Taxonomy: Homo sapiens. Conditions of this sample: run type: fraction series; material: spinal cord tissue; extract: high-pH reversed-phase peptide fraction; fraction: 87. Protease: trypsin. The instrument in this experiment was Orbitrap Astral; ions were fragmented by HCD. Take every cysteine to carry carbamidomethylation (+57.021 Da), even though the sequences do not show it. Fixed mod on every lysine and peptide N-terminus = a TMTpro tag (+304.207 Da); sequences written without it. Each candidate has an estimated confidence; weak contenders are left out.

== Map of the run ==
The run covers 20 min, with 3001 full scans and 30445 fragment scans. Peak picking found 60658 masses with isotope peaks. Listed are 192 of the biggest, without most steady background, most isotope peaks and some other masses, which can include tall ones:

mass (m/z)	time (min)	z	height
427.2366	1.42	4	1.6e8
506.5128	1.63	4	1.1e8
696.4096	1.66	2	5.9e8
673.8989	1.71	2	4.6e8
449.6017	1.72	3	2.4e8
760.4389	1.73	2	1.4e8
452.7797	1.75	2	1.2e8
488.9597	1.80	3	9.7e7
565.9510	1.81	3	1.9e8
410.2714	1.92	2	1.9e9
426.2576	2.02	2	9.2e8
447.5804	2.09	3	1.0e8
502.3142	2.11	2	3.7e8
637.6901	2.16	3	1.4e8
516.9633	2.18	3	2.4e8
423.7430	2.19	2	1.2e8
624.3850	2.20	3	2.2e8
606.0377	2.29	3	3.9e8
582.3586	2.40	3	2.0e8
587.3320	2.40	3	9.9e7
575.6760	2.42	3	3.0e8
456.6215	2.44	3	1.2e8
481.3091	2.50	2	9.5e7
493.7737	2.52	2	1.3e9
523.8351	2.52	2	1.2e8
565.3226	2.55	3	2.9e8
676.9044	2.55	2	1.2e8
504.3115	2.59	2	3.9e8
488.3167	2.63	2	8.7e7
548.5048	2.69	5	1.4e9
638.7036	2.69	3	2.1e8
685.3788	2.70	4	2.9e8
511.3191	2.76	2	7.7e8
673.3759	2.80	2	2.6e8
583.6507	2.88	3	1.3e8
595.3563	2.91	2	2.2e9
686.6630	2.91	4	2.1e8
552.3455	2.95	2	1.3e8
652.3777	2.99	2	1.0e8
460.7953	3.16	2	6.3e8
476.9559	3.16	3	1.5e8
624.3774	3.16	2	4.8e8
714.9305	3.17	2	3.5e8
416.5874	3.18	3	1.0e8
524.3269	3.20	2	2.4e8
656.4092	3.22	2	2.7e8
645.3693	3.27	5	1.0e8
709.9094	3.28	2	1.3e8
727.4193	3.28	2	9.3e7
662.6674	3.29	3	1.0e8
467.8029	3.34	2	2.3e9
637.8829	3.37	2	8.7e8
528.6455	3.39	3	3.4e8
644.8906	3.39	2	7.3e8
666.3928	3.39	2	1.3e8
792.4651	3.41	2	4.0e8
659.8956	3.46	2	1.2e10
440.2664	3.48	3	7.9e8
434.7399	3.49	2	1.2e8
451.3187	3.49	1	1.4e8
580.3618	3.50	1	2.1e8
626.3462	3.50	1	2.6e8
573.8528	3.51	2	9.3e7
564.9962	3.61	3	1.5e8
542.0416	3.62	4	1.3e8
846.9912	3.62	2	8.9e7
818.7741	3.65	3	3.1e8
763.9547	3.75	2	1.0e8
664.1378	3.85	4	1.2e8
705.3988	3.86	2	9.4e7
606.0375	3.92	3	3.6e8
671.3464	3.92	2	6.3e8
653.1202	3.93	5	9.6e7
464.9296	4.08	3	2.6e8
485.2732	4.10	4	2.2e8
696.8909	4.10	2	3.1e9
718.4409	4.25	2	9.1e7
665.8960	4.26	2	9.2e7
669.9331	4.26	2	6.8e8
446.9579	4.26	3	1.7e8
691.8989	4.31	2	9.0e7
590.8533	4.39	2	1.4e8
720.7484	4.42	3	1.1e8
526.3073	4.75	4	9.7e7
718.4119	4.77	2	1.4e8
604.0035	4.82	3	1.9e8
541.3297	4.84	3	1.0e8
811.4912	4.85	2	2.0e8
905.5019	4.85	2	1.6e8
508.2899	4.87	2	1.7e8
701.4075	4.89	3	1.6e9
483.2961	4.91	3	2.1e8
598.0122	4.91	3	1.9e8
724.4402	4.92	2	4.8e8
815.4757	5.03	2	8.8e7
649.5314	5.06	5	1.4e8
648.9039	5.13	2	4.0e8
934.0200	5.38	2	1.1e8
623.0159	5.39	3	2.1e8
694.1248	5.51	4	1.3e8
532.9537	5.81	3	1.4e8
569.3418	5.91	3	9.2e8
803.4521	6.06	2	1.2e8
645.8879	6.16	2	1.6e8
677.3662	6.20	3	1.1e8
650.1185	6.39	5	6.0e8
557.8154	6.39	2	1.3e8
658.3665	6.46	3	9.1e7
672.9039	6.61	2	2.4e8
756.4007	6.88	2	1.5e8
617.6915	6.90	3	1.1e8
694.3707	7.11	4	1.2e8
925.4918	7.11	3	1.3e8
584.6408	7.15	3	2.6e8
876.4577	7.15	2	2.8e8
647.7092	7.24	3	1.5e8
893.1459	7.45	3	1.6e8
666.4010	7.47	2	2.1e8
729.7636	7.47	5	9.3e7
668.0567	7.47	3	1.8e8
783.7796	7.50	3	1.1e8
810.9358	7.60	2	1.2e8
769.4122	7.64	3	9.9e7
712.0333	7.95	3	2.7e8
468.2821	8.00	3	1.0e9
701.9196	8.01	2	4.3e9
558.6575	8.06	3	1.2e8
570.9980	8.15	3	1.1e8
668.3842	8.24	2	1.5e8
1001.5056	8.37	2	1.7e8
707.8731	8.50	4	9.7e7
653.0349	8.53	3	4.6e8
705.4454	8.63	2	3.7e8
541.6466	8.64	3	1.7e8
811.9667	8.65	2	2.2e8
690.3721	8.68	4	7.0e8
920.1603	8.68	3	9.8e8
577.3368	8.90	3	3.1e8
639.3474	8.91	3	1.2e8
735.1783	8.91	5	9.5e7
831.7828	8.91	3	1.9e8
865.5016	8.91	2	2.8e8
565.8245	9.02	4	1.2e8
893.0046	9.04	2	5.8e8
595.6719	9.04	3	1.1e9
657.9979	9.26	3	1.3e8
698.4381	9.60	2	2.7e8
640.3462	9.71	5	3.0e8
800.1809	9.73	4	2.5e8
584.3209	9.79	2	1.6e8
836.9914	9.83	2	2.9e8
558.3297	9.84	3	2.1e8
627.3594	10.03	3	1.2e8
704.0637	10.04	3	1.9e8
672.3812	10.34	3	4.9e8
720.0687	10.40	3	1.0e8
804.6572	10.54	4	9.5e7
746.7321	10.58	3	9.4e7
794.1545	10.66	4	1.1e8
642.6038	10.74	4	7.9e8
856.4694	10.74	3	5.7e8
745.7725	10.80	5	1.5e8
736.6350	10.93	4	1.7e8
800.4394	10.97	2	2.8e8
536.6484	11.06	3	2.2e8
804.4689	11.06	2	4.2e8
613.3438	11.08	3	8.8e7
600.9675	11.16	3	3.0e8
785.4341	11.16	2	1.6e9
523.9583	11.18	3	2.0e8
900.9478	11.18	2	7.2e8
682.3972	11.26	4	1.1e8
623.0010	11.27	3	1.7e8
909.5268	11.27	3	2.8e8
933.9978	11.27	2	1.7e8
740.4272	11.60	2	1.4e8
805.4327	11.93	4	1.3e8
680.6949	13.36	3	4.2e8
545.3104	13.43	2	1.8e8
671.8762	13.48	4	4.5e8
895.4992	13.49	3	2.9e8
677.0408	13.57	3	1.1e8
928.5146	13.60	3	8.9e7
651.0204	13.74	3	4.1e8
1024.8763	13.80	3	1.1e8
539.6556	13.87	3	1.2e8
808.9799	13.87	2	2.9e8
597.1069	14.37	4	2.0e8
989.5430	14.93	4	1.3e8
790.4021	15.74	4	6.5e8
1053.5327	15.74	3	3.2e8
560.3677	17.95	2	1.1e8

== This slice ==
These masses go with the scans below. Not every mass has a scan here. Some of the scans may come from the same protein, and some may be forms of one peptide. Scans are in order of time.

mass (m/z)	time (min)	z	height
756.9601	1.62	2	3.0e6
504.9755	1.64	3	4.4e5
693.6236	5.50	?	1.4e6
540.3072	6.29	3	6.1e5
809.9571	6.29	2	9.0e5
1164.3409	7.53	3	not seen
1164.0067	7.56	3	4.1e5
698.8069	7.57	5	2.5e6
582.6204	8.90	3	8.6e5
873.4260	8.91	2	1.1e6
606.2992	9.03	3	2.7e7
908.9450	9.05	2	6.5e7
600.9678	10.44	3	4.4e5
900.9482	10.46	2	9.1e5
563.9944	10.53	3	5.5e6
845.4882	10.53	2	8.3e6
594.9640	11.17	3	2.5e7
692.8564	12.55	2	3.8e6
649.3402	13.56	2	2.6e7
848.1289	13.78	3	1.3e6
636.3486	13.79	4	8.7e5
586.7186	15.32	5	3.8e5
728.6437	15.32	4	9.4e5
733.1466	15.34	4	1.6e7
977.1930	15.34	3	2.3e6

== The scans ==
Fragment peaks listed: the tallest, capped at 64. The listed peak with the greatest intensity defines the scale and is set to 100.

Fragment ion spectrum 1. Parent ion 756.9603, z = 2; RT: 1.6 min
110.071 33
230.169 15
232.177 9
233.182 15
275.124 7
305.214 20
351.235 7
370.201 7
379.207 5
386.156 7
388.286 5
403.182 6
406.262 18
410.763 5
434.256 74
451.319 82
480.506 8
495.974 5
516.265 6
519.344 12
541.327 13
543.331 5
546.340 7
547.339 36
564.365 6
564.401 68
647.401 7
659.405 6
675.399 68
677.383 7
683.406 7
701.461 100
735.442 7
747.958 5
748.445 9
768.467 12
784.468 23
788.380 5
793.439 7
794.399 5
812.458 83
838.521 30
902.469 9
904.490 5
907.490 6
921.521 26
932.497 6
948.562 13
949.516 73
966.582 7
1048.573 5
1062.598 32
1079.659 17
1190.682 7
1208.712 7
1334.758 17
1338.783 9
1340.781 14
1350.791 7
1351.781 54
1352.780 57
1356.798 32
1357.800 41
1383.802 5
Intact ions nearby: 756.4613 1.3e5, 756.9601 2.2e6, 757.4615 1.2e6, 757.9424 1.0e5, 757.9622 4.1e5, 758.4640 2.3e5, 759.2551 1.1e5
Ranked matches:
1) EIQHHLK [very likely, 85%]
2) ELQHHLK [long shot, 10%]
Fragment ions (top candidate): 110.071 imm(H) | 275.124 int. HH | 305.214 tag ion | 379.207 int. IQH | 403.182 int. QHH | 406.262 a1 | 434.256 b1 | 451.319 y1 | 516.265 int. IQHH | 519.344 a2 | 547.339 b2 | 564.401 y2 | 647.401 a3 | 675.399 b3 | 701.461 y3 | 747.958 precursor-H2O 2+ | 748.445 precursor-NH3 2+ | 812.458 b4 | 838.521 y4 | 921.521 a5 | 932.497 b5-NH3 | 949.516 b5 | 966.582 y5 | 1062.598 b6 | 1079.659 y6

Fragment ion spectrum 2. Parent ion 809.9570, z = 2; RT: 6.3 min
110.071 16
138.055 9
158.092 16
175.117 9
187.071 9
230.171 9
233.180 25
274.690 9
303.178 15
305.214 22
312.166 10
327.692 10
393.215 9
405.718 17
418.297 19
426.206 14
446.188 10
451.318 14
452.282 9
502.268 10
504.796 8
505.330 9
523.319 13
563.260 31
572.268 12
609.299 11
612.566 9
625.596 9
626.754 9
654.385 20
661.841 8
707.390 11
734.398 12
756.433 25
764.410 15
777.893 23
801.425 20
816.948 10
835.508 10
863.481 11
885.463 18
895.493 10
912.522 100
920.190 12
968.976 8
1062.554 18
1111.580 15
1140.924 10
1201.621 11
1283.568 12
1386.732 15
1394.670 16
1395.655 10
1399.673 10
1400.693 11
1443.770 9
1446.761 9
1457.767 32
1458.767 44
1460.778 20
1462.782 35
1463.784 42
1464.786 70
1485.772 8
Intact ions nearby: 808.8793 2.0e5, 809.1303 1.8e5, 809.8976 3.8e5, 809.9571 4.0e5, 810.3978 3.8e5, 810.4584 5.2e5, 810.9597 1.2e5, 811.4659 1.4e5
Ranked matches:
1) LSSDGVLTVNGPR [near certain, 99%]
Fragment ions: 158.092 y1-NH3 | 175.117 y1 | 305.214 tag ion | 312.166 y3-NH3 | 418.297 b1 | 426.206 y4-NH3 | 505.330 b2 | 707.390 b4 | 756.433 y7 | 764.410 b5 | 863.481 b6 | 895.493 y9-NH3 | 912.522 y9 | 1201.621 y12

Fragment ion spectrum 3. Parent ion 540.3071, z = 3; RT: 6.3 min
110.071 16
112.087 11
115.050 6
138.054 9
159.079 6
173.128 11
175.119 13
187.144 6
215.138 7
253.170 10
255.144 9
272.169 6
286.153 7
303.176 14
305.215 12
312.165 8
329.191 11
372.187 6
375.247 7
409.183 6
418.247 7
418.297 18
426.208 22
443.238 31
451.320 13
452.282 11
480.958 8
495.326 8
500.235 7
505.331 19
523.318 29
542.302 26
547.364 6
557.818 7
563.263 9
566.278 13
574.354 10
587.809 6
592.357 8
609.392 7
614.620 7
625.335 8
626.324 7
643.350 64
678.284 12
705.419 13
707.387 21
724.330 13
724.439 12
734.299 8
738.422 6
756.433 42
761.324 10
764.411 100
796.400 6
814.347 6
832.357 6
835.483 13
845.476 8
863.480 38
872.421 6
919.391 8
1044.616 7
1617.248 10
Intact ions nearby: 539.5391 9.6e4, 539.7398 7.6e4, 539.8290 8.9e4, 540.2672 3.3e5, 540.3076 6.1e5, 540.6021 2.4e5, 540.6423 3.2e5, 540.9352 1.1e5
Same neutral mass as scan 2, at another charge and at about the same time. Shared peaks include that scan's b1, b2, b4, b5, b6, y1 and y7.
Ranked matches:
1) LSSDGVLTVNGPR [near certain, 99%]
Fragment ions: 112.087 imm(R-NH3) | 175.119 y1 | 187.144 int. LT-CO | 215.138 int. LT | 255.144 y2-NH3 | 272.169 y2 | 305.215 tag ion | 312.165 y3-NH3 | 329.191 y3 | 372.187 int. TVNG | 418.297 b1 | 426.208 y4-NH3 | 443.238 y4 | 505.331 b2 | 542.302 y5 | 574.354 b3-H2O | 592.357 b3 | 625.335 y6-H2O | 626.324 y6-NH3 | 643.350 y6 | 707.387 b4 | 738.422 y7-H2O | 756.433 y7 | 764.411 b5 | 835.483 a6 | 845.476 b6-H2O | 863.480 b6

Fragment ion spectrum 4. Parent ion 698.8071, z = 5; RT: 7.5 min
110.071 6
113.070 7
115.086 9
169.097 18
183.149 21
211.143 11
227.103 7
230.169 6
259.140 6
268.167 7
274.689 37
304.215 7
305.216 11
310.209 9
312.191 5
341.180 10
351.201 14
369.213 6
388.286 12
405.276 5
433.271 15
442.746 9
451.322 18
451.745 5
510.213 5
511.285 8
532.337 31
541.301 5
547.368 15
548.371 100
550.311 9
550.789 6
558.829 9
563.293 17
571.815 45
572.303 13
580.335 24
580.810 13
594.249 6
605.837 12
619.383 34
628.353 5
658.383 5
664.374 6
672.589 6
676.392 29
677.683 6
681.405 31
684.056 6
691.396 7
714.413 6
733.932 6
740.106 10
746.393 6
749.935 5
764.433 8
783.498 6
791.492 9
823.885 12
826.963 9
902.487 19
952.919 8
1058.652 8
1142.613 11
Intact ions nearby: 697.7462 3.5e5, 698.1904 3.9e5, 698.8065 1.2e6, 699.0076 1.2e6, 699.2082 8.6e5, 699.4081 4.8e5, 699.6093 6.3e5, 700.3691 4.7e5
Ranked matches:
1) QVSGPERTIPITREEKPAVTAAPK with an M+2 precursor [very likely, 90%]
Fragment ions: 169.097 int. PA | 183.149 int. IP-CO | 211.143 int. IP | 227.103 int. PE | 274.689 y2 2+ | 305.216 tag ion | 310.209 y3 2+ | 312.191 int. TIP | 341.180 int. VSGP | 369.213 int. PAVT | 405.276 a1 | 433.271 b1 | 451.322 y1 | 511.285 int. PAVTAA | 532.337 b2 | 548.371 y2 | 571.815 b8-NH3 2+ | 628.353 b9-NH3 2+ | 658.383 b4-H2O | 676.392 b4 | 691.396 int. EEK | 791.492 y5 | 902.487 b6 | 1058.652 y8 | 1142.613 b8-NH3

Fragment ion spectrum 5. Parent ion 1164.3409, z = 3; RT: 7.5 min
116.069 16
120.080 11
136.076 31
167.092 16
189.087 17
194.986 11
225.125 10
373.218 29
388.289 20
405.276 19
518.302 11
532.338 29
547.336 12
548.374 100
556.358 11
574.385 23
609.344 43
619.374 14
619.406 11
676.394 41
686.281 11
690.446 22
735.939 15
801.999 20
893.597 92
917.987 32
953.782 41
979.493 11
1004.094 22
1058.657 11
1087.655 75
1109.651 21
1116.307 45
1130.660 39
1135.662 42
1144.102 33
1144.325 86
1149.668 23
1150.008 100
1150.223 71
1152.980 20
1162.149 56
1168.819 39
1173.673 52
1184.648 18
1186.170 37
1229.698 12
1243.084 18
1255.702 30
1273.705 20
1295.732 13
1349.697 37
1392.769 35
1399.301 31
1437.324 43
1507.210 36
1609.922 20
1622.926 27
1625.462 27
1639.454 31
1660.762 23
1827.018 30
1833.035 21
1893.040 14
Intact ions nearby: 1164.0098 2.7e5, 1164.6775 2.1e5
Ranked matches:
1) QVSGPERTIPITREEKPAVTAAPK with an M+3 precursor [very likely, 90%]
Fragment ions: 405.276 a1 | 532.338 b2 | 548.374 y2 | 619.374 b3 | 619.406 y3 | 676.394 b4 | 690.446 y4 | 801.999 y10-NH3 2+ | 1058.657 y8 | 1255.702 b9-NH3

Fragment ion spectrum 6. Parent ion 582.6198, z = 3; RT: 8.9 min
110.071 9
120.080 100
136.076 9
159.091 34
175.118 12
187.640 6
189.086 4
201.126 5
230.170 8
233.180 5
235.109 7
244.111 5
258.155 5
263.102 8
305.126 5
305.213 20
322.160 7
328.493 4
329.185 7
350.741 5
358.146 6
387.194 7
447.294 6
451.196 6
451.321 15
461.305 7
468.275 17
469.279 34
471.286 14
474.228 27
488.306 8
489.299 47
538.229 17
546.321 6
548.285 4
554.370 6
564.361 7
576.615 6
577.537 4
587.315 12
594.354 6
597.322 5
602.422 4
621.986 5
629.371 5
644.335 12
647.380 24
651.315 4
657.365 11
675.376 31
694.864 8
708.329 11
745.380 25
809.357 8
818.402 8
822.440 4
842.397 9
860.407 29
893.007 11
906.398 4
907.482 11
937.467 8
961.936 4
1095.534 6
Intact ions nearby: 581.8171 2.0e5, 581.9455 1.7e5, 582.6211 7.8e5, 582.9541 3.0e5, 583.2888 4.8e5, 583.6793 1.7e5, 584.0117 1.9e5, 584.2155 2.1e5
Ranked matches:
1) PSWFDTGLSEM[+15.9949]R [near certain, 99%]
Fragment ions: 120.080 imm(F) | 159.091 imm(W) | 175.118 y1 | 235.109 int. FD-CO | 258.155 y2-CH4SO | 263.102 int. FD | 305.126 y2-NH3 | 305.213 tag ion | 322.160 y2 | 387.194 y3-CH4SO | 451.196 y3 | 461.305 a2 | 471.286 b2-H2O | 474.228 y4-CH4SO | 489.299 b2 | 538.229 y4 | 576.615 precursor-H2O 3+ | 587.315 y5-CH4SO | 644.335 y6-CH4SO | 647.380 a3 | 651.315 y5 | 657.365 b3-H2O | 675.376 b3 | 708.329 y6 | 745.380 y7-CH4SO | 822.440 b4 | 860.407 y8-CH4SO | 906.398 y8-H2O | 937.467 b5 | 1095.534 b7

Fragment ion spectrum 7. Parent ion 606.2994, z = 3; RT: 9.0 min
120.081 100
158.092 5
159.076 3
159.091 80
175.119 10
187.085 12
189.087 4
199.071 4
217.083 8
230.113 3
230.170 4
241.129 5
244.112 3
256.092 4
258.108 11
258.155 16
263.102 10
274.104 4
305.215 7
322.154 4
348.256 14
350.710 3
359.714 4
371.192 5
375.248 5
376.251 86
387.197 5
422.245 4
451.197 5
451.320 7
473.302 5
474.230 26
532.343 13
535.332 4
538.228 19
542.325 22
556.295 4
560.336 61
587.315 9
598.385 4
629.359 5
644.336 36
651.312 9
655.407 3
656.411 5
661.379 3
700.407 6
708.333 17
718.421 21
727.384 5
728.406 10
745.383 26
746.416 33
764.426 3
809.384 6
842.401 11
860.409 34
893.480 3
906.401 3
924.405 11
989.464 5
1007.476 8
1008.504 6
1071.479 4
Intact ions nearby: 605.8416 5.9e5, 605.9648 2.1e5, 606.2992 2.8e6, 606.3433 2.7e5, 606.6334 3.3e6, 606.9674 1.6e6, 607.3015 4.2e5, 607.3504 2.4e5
Compared with scan 6, the neutral mass is about 71.04 Da heavier. Recurring here: scan 6's y1, y2, y3, y4, y5 and y6. Shifted by that mass: that scan's b2 to 560.336 (b3 here), b3 to 746.416 (b4 here), b4 to 893.480 (b5 here), b5 to 1008.504 (b6 here).
Ranked matches:
1) APSWFDTGLSEM[+15.9949]R [near certain, 99%]
Fragment ions: 120.081 imm(F) | 158.092 y1-NH3 | 159.076 int. TG | 159.091 imm(W) | 175.119 y1 | 189.087 int. DT-CO | 199.071 int. DT-H2O | 217.083 int. DT | 256.092 int. DTG-H2O | 258.155 y2-CH4SO | 263.102 int. FD | 274.104 int. DTG | 305.215 tag ion | 322.154 y2 | 348.256 a1 | 376.251 b1 | 387.197 y3-CH4SO | 451.197 y3 | 473.302 b2 | 474.230 y4-CH4SO | 532.343 a3 | 538.228 y4 | 542.325 b3-H2O | 560.336 b3 | 587.315 y5-CH4SO | 644.336 y6-CH4SO | 651.312 y5 | 708.333 y6 | 718.421 a4 | 728.406 b4-H2O | 745.383 y7-CH4SO | 746.416 b4 | 809.384 y7 | 860.409 y8-CH4SO | 893.480 b5 | 906.401 y8-H2O | 924.405 y8 | 1007.476 y9-CH4SO | 1008.504 b6 | 1071.479 y9

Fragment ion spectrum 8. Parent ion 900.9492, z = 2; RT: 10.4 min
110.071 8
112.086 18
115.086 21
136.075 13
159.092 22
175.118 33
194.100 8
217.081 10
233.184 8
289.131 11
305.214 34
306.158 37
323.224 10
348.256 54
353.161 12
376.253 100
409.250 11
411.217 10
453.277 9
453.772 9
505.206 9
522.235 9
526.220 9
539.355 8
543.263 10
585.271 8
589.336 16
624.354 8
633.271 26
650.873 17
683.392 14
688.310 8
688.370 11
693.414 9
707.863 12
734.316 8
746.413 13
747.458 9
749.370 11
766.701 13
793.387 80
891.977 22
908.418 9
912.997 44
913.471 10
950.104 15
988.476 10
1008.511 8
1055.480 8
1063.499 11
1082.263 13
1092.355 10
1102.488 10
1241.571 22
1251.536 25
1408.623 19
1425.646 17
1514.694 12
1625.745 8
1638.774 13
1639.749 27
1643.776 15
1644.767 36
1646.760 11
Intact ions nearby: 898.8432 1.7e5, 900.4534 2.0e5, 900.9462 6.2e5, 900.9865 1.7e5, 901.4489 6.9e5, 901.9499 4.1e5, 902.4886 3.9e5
Relative to scan 7, the neutral mass is about 15.99 Da lighter. Recurring here: that scan's b1, b4, b6 and y1. Shifted by that mass: that scan's y2 to 306.158, y4 to 522.235, y7 to 793.387, y8 to 908.418, y9 to 1055.480.
Ranked matches:
1) APSWFDTGLSEMR [near certain, 99%]
Fragment ions: 112.086 imm(R-NH3) | 159.092 imm(W) | 175.118 y1 | 217.081 int. DT | 289.131 y2-NH3 | 305.214 tag ion | 306.158 y2 | 348.256 a1 | 376.253 b1 | 505.206 y4-NH3 | 522.235 y4 | 633.271 int. PSWFD | 734.316 int. PSWFDT | 746.413 b4 | 793.387 y7 | 908.418 y8 | 1008.511 b6 | 1055.480 y9 | 1241.571 y10 | 1408.623 y12-NH3 | 1425.646 y12

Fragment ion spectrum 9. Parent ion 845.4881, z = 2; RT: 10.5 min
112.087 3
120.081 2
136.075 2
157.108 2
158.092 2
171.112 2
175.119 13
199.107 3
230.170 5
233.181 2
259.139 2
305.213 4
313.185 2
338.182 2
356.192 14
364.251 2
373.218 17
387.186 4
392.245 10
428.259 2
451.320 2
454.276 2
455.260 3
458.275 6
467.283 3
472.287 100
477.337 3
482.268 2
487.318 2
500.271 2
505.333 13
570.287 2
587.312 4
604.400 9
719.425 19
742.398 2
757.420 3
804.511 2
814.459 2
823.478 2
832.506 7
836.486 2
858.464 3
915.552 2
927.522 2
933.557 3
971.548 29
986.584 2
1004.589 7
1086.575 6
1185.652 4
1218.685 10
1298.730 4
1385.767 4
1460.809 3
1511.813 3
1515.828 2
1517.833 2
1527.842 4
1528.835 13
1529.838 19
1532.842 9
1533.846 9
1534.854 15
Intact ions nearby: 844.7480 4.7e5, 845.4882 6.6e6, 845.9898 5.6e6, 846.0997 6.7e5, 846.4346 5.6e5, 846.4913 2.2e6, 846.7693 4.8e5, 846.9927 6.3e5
Ranked matches:
1) SLVDLTAVDVPTR [near certain, 99%]
Fragment ions: 112.087 imm(R-NH3) | 157.108 y1-H2O | 158.092 y1-NH3 | 171.112 int. AV | 175.119 y1 | 199.107 int. PT | 259.139 y2-NH3 | 305.213 tag ion | 356.192 y3-NH3 | 364.251 a1 | 373.218 y3 | 387.186 int. TAVD | 392.245 b1 | 454.276 y4-H2O | 455.260 y4-NH3 | 472.287 y4 | 477.337 a2 | 487.318 b2-H2O | 505.333 b2 | 570.287 y5-NH3 | 587.312 y5 | 604.400 b3 | 719.425 b4 | 757.420 y7 | 804.511 a5 | 832.506 b5 | 836.486 precursor-H2O 2+ | 858.464 y8 | 915.552 b6-H2O | 933.557 b6 | 971.548 y9 | 986.584 b7-H2O | 1004.589 b7 | 1086.575 y10 | 1185.652 y11 | 1218.685 b9 | 1298.730 y12

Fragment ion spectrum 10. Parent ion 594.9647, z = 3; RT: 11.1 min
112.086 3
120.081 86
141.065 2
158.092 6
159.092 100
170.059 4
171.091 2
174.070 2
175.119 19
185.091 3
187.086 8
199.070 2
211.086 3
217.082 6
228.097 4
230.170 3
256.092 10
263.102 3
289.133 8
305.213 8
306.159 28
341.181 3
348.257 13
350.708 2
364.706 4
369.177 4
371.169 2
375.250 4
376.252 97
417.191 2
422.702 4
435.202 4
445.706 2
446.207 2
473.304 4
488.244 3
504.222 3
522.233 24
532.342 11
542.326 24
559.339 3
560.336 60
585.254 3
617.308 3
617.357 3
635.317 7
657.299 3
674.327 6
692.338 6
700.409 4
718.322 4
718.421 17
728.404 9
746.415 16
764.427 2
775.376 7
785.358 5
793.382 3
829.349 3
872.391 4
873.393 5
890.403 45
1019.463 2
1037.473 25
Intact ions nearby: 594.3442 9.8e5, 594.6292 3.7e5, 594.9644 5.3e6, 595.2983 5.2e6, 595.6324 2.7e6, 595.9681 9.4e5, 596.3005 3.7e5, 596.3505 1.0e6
Ranked matches: not identified

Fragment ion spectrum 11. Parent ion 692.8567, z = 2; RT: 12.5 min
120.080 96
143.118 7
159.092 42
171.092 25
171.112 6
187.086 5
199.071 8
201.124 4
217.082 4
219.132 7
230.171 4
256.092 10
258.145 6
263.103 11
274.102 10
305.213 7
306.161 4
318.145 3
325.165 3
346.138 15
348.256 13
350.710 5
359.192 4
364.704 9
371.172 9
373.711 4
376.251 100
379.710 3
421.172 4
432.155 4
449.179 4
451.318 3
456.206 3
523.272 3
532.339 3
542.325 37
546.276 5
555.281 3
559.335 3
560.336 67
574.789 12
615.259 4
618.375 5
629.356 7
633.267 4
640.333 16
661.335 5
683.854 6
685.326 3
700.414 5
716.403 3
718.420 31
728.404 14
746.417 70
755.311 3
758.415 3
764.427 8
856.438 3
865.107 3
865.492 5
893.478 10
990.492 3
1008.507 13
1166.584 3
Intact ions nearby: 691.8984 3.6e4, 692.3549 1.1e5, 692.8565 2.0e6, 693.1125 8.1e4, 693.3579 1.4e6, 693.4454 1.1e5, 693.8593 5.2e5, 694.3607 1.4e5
Relative to scan 8, the neutral mass is about 416.18 Da lighter. Shared peaks include scan 8's b1, b4 and b6.
Ranked matches:
1) APSWFDTGLS [near certain, 99%]
Fragment ions: 120.080 imm(F) | 143.118 int. GL-CO | 159.092 imm(W) | 171.112 int. GL | 199.071 int. DT-H2O | 201.124 y2-H2O | 217.082 int. DT | 219.132 y2 | 256.092 int. DTG-H2O | 258.145 y3-H2O | 263.103 int. FD | 274.102 int. DTG | 305.213 tag ion | 348.256 a1 | 359.192 y4-H2O | 371.172 int. PSW | 376.251 b1 | 421.172 int. FDTG | 449.179 int. WFD | 532.339 a3 | 542.325 b3-H2O | 560.336 b3 | 633.267 int. PSWFD | 683.854 precursor-H2O 2+ | 718.420 a4 | 728.404 b4-H2O | 746.417 b4 | 865.492 a5 | 893.478 b5 | 990.492 b6-H2O | 1008.507 b6 | 1166.584 b8

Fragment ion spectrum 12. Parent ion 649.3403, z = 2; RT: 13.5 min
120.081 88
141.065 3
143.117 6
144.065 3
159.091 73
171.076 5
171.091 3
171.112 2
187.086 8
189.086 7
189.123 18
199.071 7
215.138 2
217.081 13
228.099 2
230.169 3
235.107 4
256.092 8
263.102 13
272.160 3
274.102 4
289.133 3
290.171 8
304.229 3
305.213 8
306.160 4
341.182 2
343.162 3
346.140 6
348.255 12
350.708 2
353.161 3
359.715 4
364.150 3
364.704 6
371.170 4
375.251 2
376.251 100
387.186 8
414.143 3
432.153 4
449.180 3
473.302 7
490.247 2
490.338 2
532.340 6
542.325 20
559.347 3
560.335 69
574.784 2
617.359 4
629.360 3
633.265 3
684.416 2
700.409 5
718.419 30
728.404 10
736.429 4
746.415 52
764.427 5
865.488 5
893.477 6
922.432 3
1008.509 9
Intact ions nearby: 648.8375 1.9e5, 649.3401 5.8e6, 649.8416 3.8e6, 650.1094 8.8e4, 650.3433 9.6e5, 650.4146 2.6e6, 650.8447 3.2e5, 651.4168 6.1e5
Compared with scan 11, this peptide measures about 87.03 Da lighter. Recurring here: that scan's b1, b3, b4, b5 and b6.
Ranked matches:
1) APSWFDTGL [near certain, 99%]
Fragment ions: 120.081 imm(F) | 159.091 imm(W) | 171.112 y2-H2O | 189.086 int. DT-CO | 189.123 y2 | 199.071 int. DT-H2O | 217.081 int. DT | 235.107 int. FD-CO | 256.092 int. DTG-H2O | 263.102 int. FD | 272.160 y3-H2O | 274.102 int. DTG | 290.171 y3 | 305.213 tag ion | 346.140 int. FDT-H2O | 348.255 a1 | 353.161 int. PSW-H2O | 364.150 int. FDT | 371.170 int. PSW | 376.251 b1 | 387.186 y4-H2O | 449.180 int. WFD | 473.302 b2 | 532.340 a3 | 542.325 b3-H2O | 560.335 b3 | 633.265 int. PSWFD | 718.419 a4 | 728.404 b4-H2O | 746.415 b4 | 865.488 a5 | 893.477 b5 | 922.432 y8 | 1008.509 b6

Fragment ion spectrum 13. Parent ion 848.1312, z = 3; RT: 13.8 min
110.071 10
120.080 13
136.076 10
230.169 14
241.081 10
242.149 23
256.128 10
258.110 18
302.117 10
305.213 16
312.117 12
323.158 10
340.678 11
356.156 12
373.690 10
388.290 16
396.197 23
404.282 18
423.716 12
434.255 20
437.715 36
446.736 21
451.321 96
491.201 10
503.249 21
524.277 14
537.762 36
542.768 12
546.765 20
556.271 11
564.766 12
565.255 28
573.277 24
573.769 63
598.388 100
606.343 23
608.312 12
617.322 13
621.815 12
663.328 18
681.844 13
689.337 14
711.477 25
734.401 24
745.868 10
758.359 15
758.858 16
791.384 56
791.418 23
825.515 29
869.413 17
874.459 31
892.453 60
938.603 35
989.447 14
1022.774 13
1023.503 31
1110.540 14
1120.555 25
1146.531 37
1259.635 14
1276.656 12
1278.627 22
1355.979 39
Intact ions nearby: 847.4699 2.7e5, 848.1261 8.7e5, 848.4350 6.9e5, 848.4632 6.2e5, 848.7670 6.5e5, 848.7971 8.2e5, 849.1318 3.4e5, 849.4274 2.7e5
Ranked matches:
1) EDNQTN[+0.9840]RLQEALNLFK [very likely, 90%]
Fragment ions: 120.080 imm(F) | 242.149 int. LQ | 258.110 int. QE | 305.213 tag ion | 434.255 b1 | 451.321 y1 | 573.277 b7-H2O 2+ | 573.769 b7-NH3 2+ | 598.388 y2 | 663.328 b3 | 711.477 y3 | 758.359 b10-H2O 2+ | 758.858 b10-NH3 2+ | 791.384 b4 | 825.515 y4 | 938.603 y5 | 989.447 b6-H2O | 1146.531 b7-NH3 | 1259.635 b8-NH3 | 1276.656 b8

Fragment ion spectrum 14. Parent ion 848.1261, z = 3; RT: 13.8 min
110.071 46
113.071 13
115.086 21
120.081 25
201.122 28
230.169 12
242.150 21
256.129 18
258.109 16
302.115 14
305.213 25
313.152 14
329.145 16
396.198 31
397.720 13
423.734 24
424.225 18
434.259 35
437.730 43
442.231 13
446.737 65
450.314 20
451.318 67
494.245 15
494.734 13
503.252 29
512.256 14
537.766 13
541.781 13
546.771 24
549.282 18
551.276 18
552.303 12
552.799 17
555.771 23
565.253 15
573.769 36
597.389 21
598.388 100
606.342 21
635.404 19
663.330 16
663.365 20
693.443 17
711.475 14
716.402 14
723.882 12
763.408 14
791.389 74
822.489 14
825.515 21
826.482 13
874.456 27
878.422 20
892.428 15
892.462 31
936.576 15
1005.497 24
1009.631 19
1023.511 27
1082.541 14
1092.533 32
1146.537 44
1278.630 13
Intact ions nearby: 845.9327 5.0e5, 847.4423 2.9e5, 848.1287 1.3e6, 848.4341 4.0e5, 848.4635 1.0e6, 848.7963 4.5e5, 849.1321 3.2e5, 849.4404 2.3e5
Same precursor as scan 13 and at about the same time. Recurring here: scan 13's b1, b3, b4, y1, y2, y3 and y4.
Ranked matches:
1) EDNQTN[+0.9840]RLQEALNLFK [likely, 75%]
2) EDNQTNRLQ[+0.9840]EALNLFK [long shot, 10%]
Fragment ions (top candidate): 120.081 imm(F) | 305.213 tag ion | 329.145 int. QEA | 434.259 b1 | 442.231 int. LQEA | 451.318 y1 | 549.282 b2 | 573.769 b7-NH3 2+ | 598.388 y2 | 663.330 b3 | 711.475 y3 | 791.389 b4 | 825.515 y4 | 892.428 b5 | 1009.631 y6 | 1146.537 b7-NH3

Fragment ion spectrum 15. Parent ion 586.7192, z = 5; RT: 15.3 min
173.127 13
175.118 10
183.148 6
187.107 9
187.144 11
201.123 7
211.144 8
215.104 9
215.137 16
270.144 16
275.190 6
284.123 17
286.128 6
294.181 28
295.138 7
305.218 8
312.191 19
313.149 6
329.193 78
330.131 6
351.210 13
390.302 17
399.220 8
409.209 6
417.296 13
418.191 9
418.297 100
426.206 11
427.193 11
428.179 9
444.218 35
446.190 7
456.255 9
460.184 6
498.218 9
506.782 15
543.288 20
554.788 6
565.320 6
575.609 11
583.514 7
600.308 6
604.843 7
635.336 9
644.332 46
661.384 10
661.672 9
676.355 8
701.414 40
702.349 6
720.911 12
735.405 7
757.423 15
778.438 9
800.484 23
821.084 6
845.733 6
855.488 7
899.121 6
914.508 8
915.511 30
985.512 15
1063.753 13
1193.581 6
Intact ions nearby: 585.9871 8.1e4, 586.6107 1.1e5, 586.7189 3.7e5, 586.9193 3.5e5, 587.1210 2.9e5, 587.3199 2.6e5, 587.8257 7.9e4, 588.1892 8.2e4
Compared with scan 3, the neutral mass is about 1310.66 Da heavier. Recurring here: that scan's b1, y1 and y3.
Ranked matches:
1) IPADVDPLTITSSLSSDGVLTVN[+0.9840]GPR [very likely, 90%]
Fragment ions: 173.127 int. SL-CO | 175.118 y1 | 183.148 int. PL-CO | 187.107 int. DV-CO | 187.144 int. LT-CO | 201.123 int. SL | 211.144 int. PL | 215.104 int. DV | 215.137 int. LT | 284.123 int. PAD | 294.181 int. PLT-H2O | 312.191 int. PLT | 329.193 y3 | 330.131 int. DVD | 390.302 a1 | 418.297 b1 | 426.206 y4-H2O | 427.193 y4-NH3 | 444.218 y4 | 498.218 int. PADVD | 543.288 y5 | 644.332 y6 | 701.414 b4 | 757.423 y7 | 800.484 b5 | 915.511 b6

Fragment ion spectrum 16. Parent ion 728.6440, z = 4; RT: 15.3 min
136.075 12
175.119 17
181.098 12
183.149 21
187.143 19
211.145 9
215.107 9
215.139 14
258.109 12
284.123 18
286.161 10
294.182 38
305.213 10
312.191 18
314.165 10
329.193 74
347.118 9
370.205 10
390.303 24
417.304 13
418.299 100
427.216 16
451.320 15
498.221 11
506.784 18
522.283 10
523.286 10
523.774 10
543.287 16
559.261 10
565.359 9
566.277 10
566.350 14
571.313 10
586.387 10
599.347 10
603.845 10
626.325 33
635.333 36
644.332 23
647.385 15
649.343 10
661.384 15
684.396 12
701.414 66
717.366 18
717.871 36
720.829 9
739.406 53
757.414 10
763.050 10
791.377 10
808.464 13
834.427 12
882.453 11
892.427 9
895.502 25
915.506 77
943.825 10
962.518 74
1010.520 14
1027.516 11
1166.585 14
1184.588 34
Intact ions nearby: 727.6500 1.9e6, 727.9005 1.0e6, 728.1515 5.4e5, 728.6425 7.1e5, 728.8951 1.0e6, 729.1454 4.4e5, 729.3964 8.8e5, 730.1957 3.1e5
Ranked matches:
1) IPADVDPLTITSSLSSDGVLTVN[-17.0265]GPR [toss-up, 40%]
Fragment ions: 175.119 y1 | 183.149 int. PL-CO | 187.143 int. LT-CO | 211.145 int. PL | 215.139 int. LT | 284.123 int. PAD | 294.182 int. PLT-H2O | 305.213 tag ion | 312.191 int. PLT | 329.193 y3 | 347.118 int. SSDG | 370.205 y7 2+ | 390.303 a1 | 418.299 b1 | 427.216 int. DPLT | 498.221 int. PADVD | 586.387 b3 | 626.325 y6 | 649.343 y13 2+ | 701.414 b4 | 739.406 y7 | 834.427 y17-H2O 2+ | 895.502 y9 | 915.506 b6 | 1010.520 y10 | 1166.585 y12-H2O | 1184.588 y12

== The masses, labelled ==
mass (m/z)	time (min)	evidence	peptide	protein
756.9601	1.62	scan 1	EIQHHLK	SH3GL1 (or a close relative)
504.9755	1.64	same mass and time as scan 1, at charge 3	EIQHHLK	SH3GL1 (or a close relative)
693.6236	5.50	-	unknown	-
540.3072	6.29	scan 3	LSSDGVLTVNGPR	CRYAB
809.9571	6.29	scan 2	LSSDGVLTVNGPR	CRYAB
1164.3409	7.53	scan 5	QVSGPERTIPITREEKPAVTAAPK with an M+3 precursor	CRYAB
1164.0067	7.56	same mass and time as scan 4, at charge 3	QVSGPERTIPITREEKPAVTAAPK with an M+2 precursor	CRYAB
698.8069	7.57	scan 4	QVSGPERTIPITREEKPAVTAAPK with an M+2 precursor	CRYAB
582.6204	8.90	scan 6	PSWFDTGLSEM[+15.9949]R	CRYAB
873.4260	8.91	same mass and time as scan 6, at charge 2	PSWFDTGLSEM[+15.9949]R	CRYAB
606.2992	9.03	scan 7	APSWFDTGLSEM[+15.9949]R	CRYAB
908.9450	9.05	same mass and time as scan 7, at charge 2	APSWFDTGLSEM[+15.9949]R	CRYAB
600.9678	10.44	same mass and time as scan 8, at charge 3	APSWFDTGLSEMR	CRYAB
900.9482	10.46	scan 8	APSWFDTGLSEMR	CRYAB
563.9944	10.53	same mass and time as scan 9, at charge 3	SLVDLTAVDVPTR	NDUFS3
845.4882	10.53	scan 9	SLVDLTAVDVPTR	NDUFS3
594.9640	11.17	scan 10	unknown	-
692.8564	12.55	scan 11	APSWFDTGLS	CRYAB
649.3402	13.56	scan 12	APSWFDTGL	CRYAB
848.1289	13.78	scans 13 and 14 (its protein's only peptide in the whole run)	EDNQTN[+0.9840]RLQEALNLFK	GNAS (rests on one peptide)
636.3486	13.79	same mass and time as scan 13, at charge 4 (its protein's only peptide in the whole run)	EDNQTN[+0.9840]RLQEALNLFK	GNAS (rests on one peptide)
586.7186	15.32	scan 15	IPADVDPLTITSSLSSDGVLTVN[+0.9840]GPR	CRYAB
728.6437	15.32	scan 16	IPADVDPLTITSSLSSDGVLTVN[-17.0265]GPR (only a guess)	CRYAB, if the peptide is right
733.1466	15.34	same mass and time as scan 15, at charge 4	IPADVDPLTITSSLSSDGVLTVN[+0.9840]GPR	CRYAB
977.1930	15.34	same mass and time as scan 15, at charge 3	IPADVDPLTITSSLSSDGVLTVN[+0.9840]GPR	CRYAB

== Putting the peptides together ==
- Scans 2, 3, 4, 5, 6, 7, 8, 11, 12 and 15: 7 peptides of Alpha-crystallin B chain (CRYAB, P02511). These scans cover residues 57-69, 124-149 and 151-174 of its 175 residues. Scan 16 may belong here too.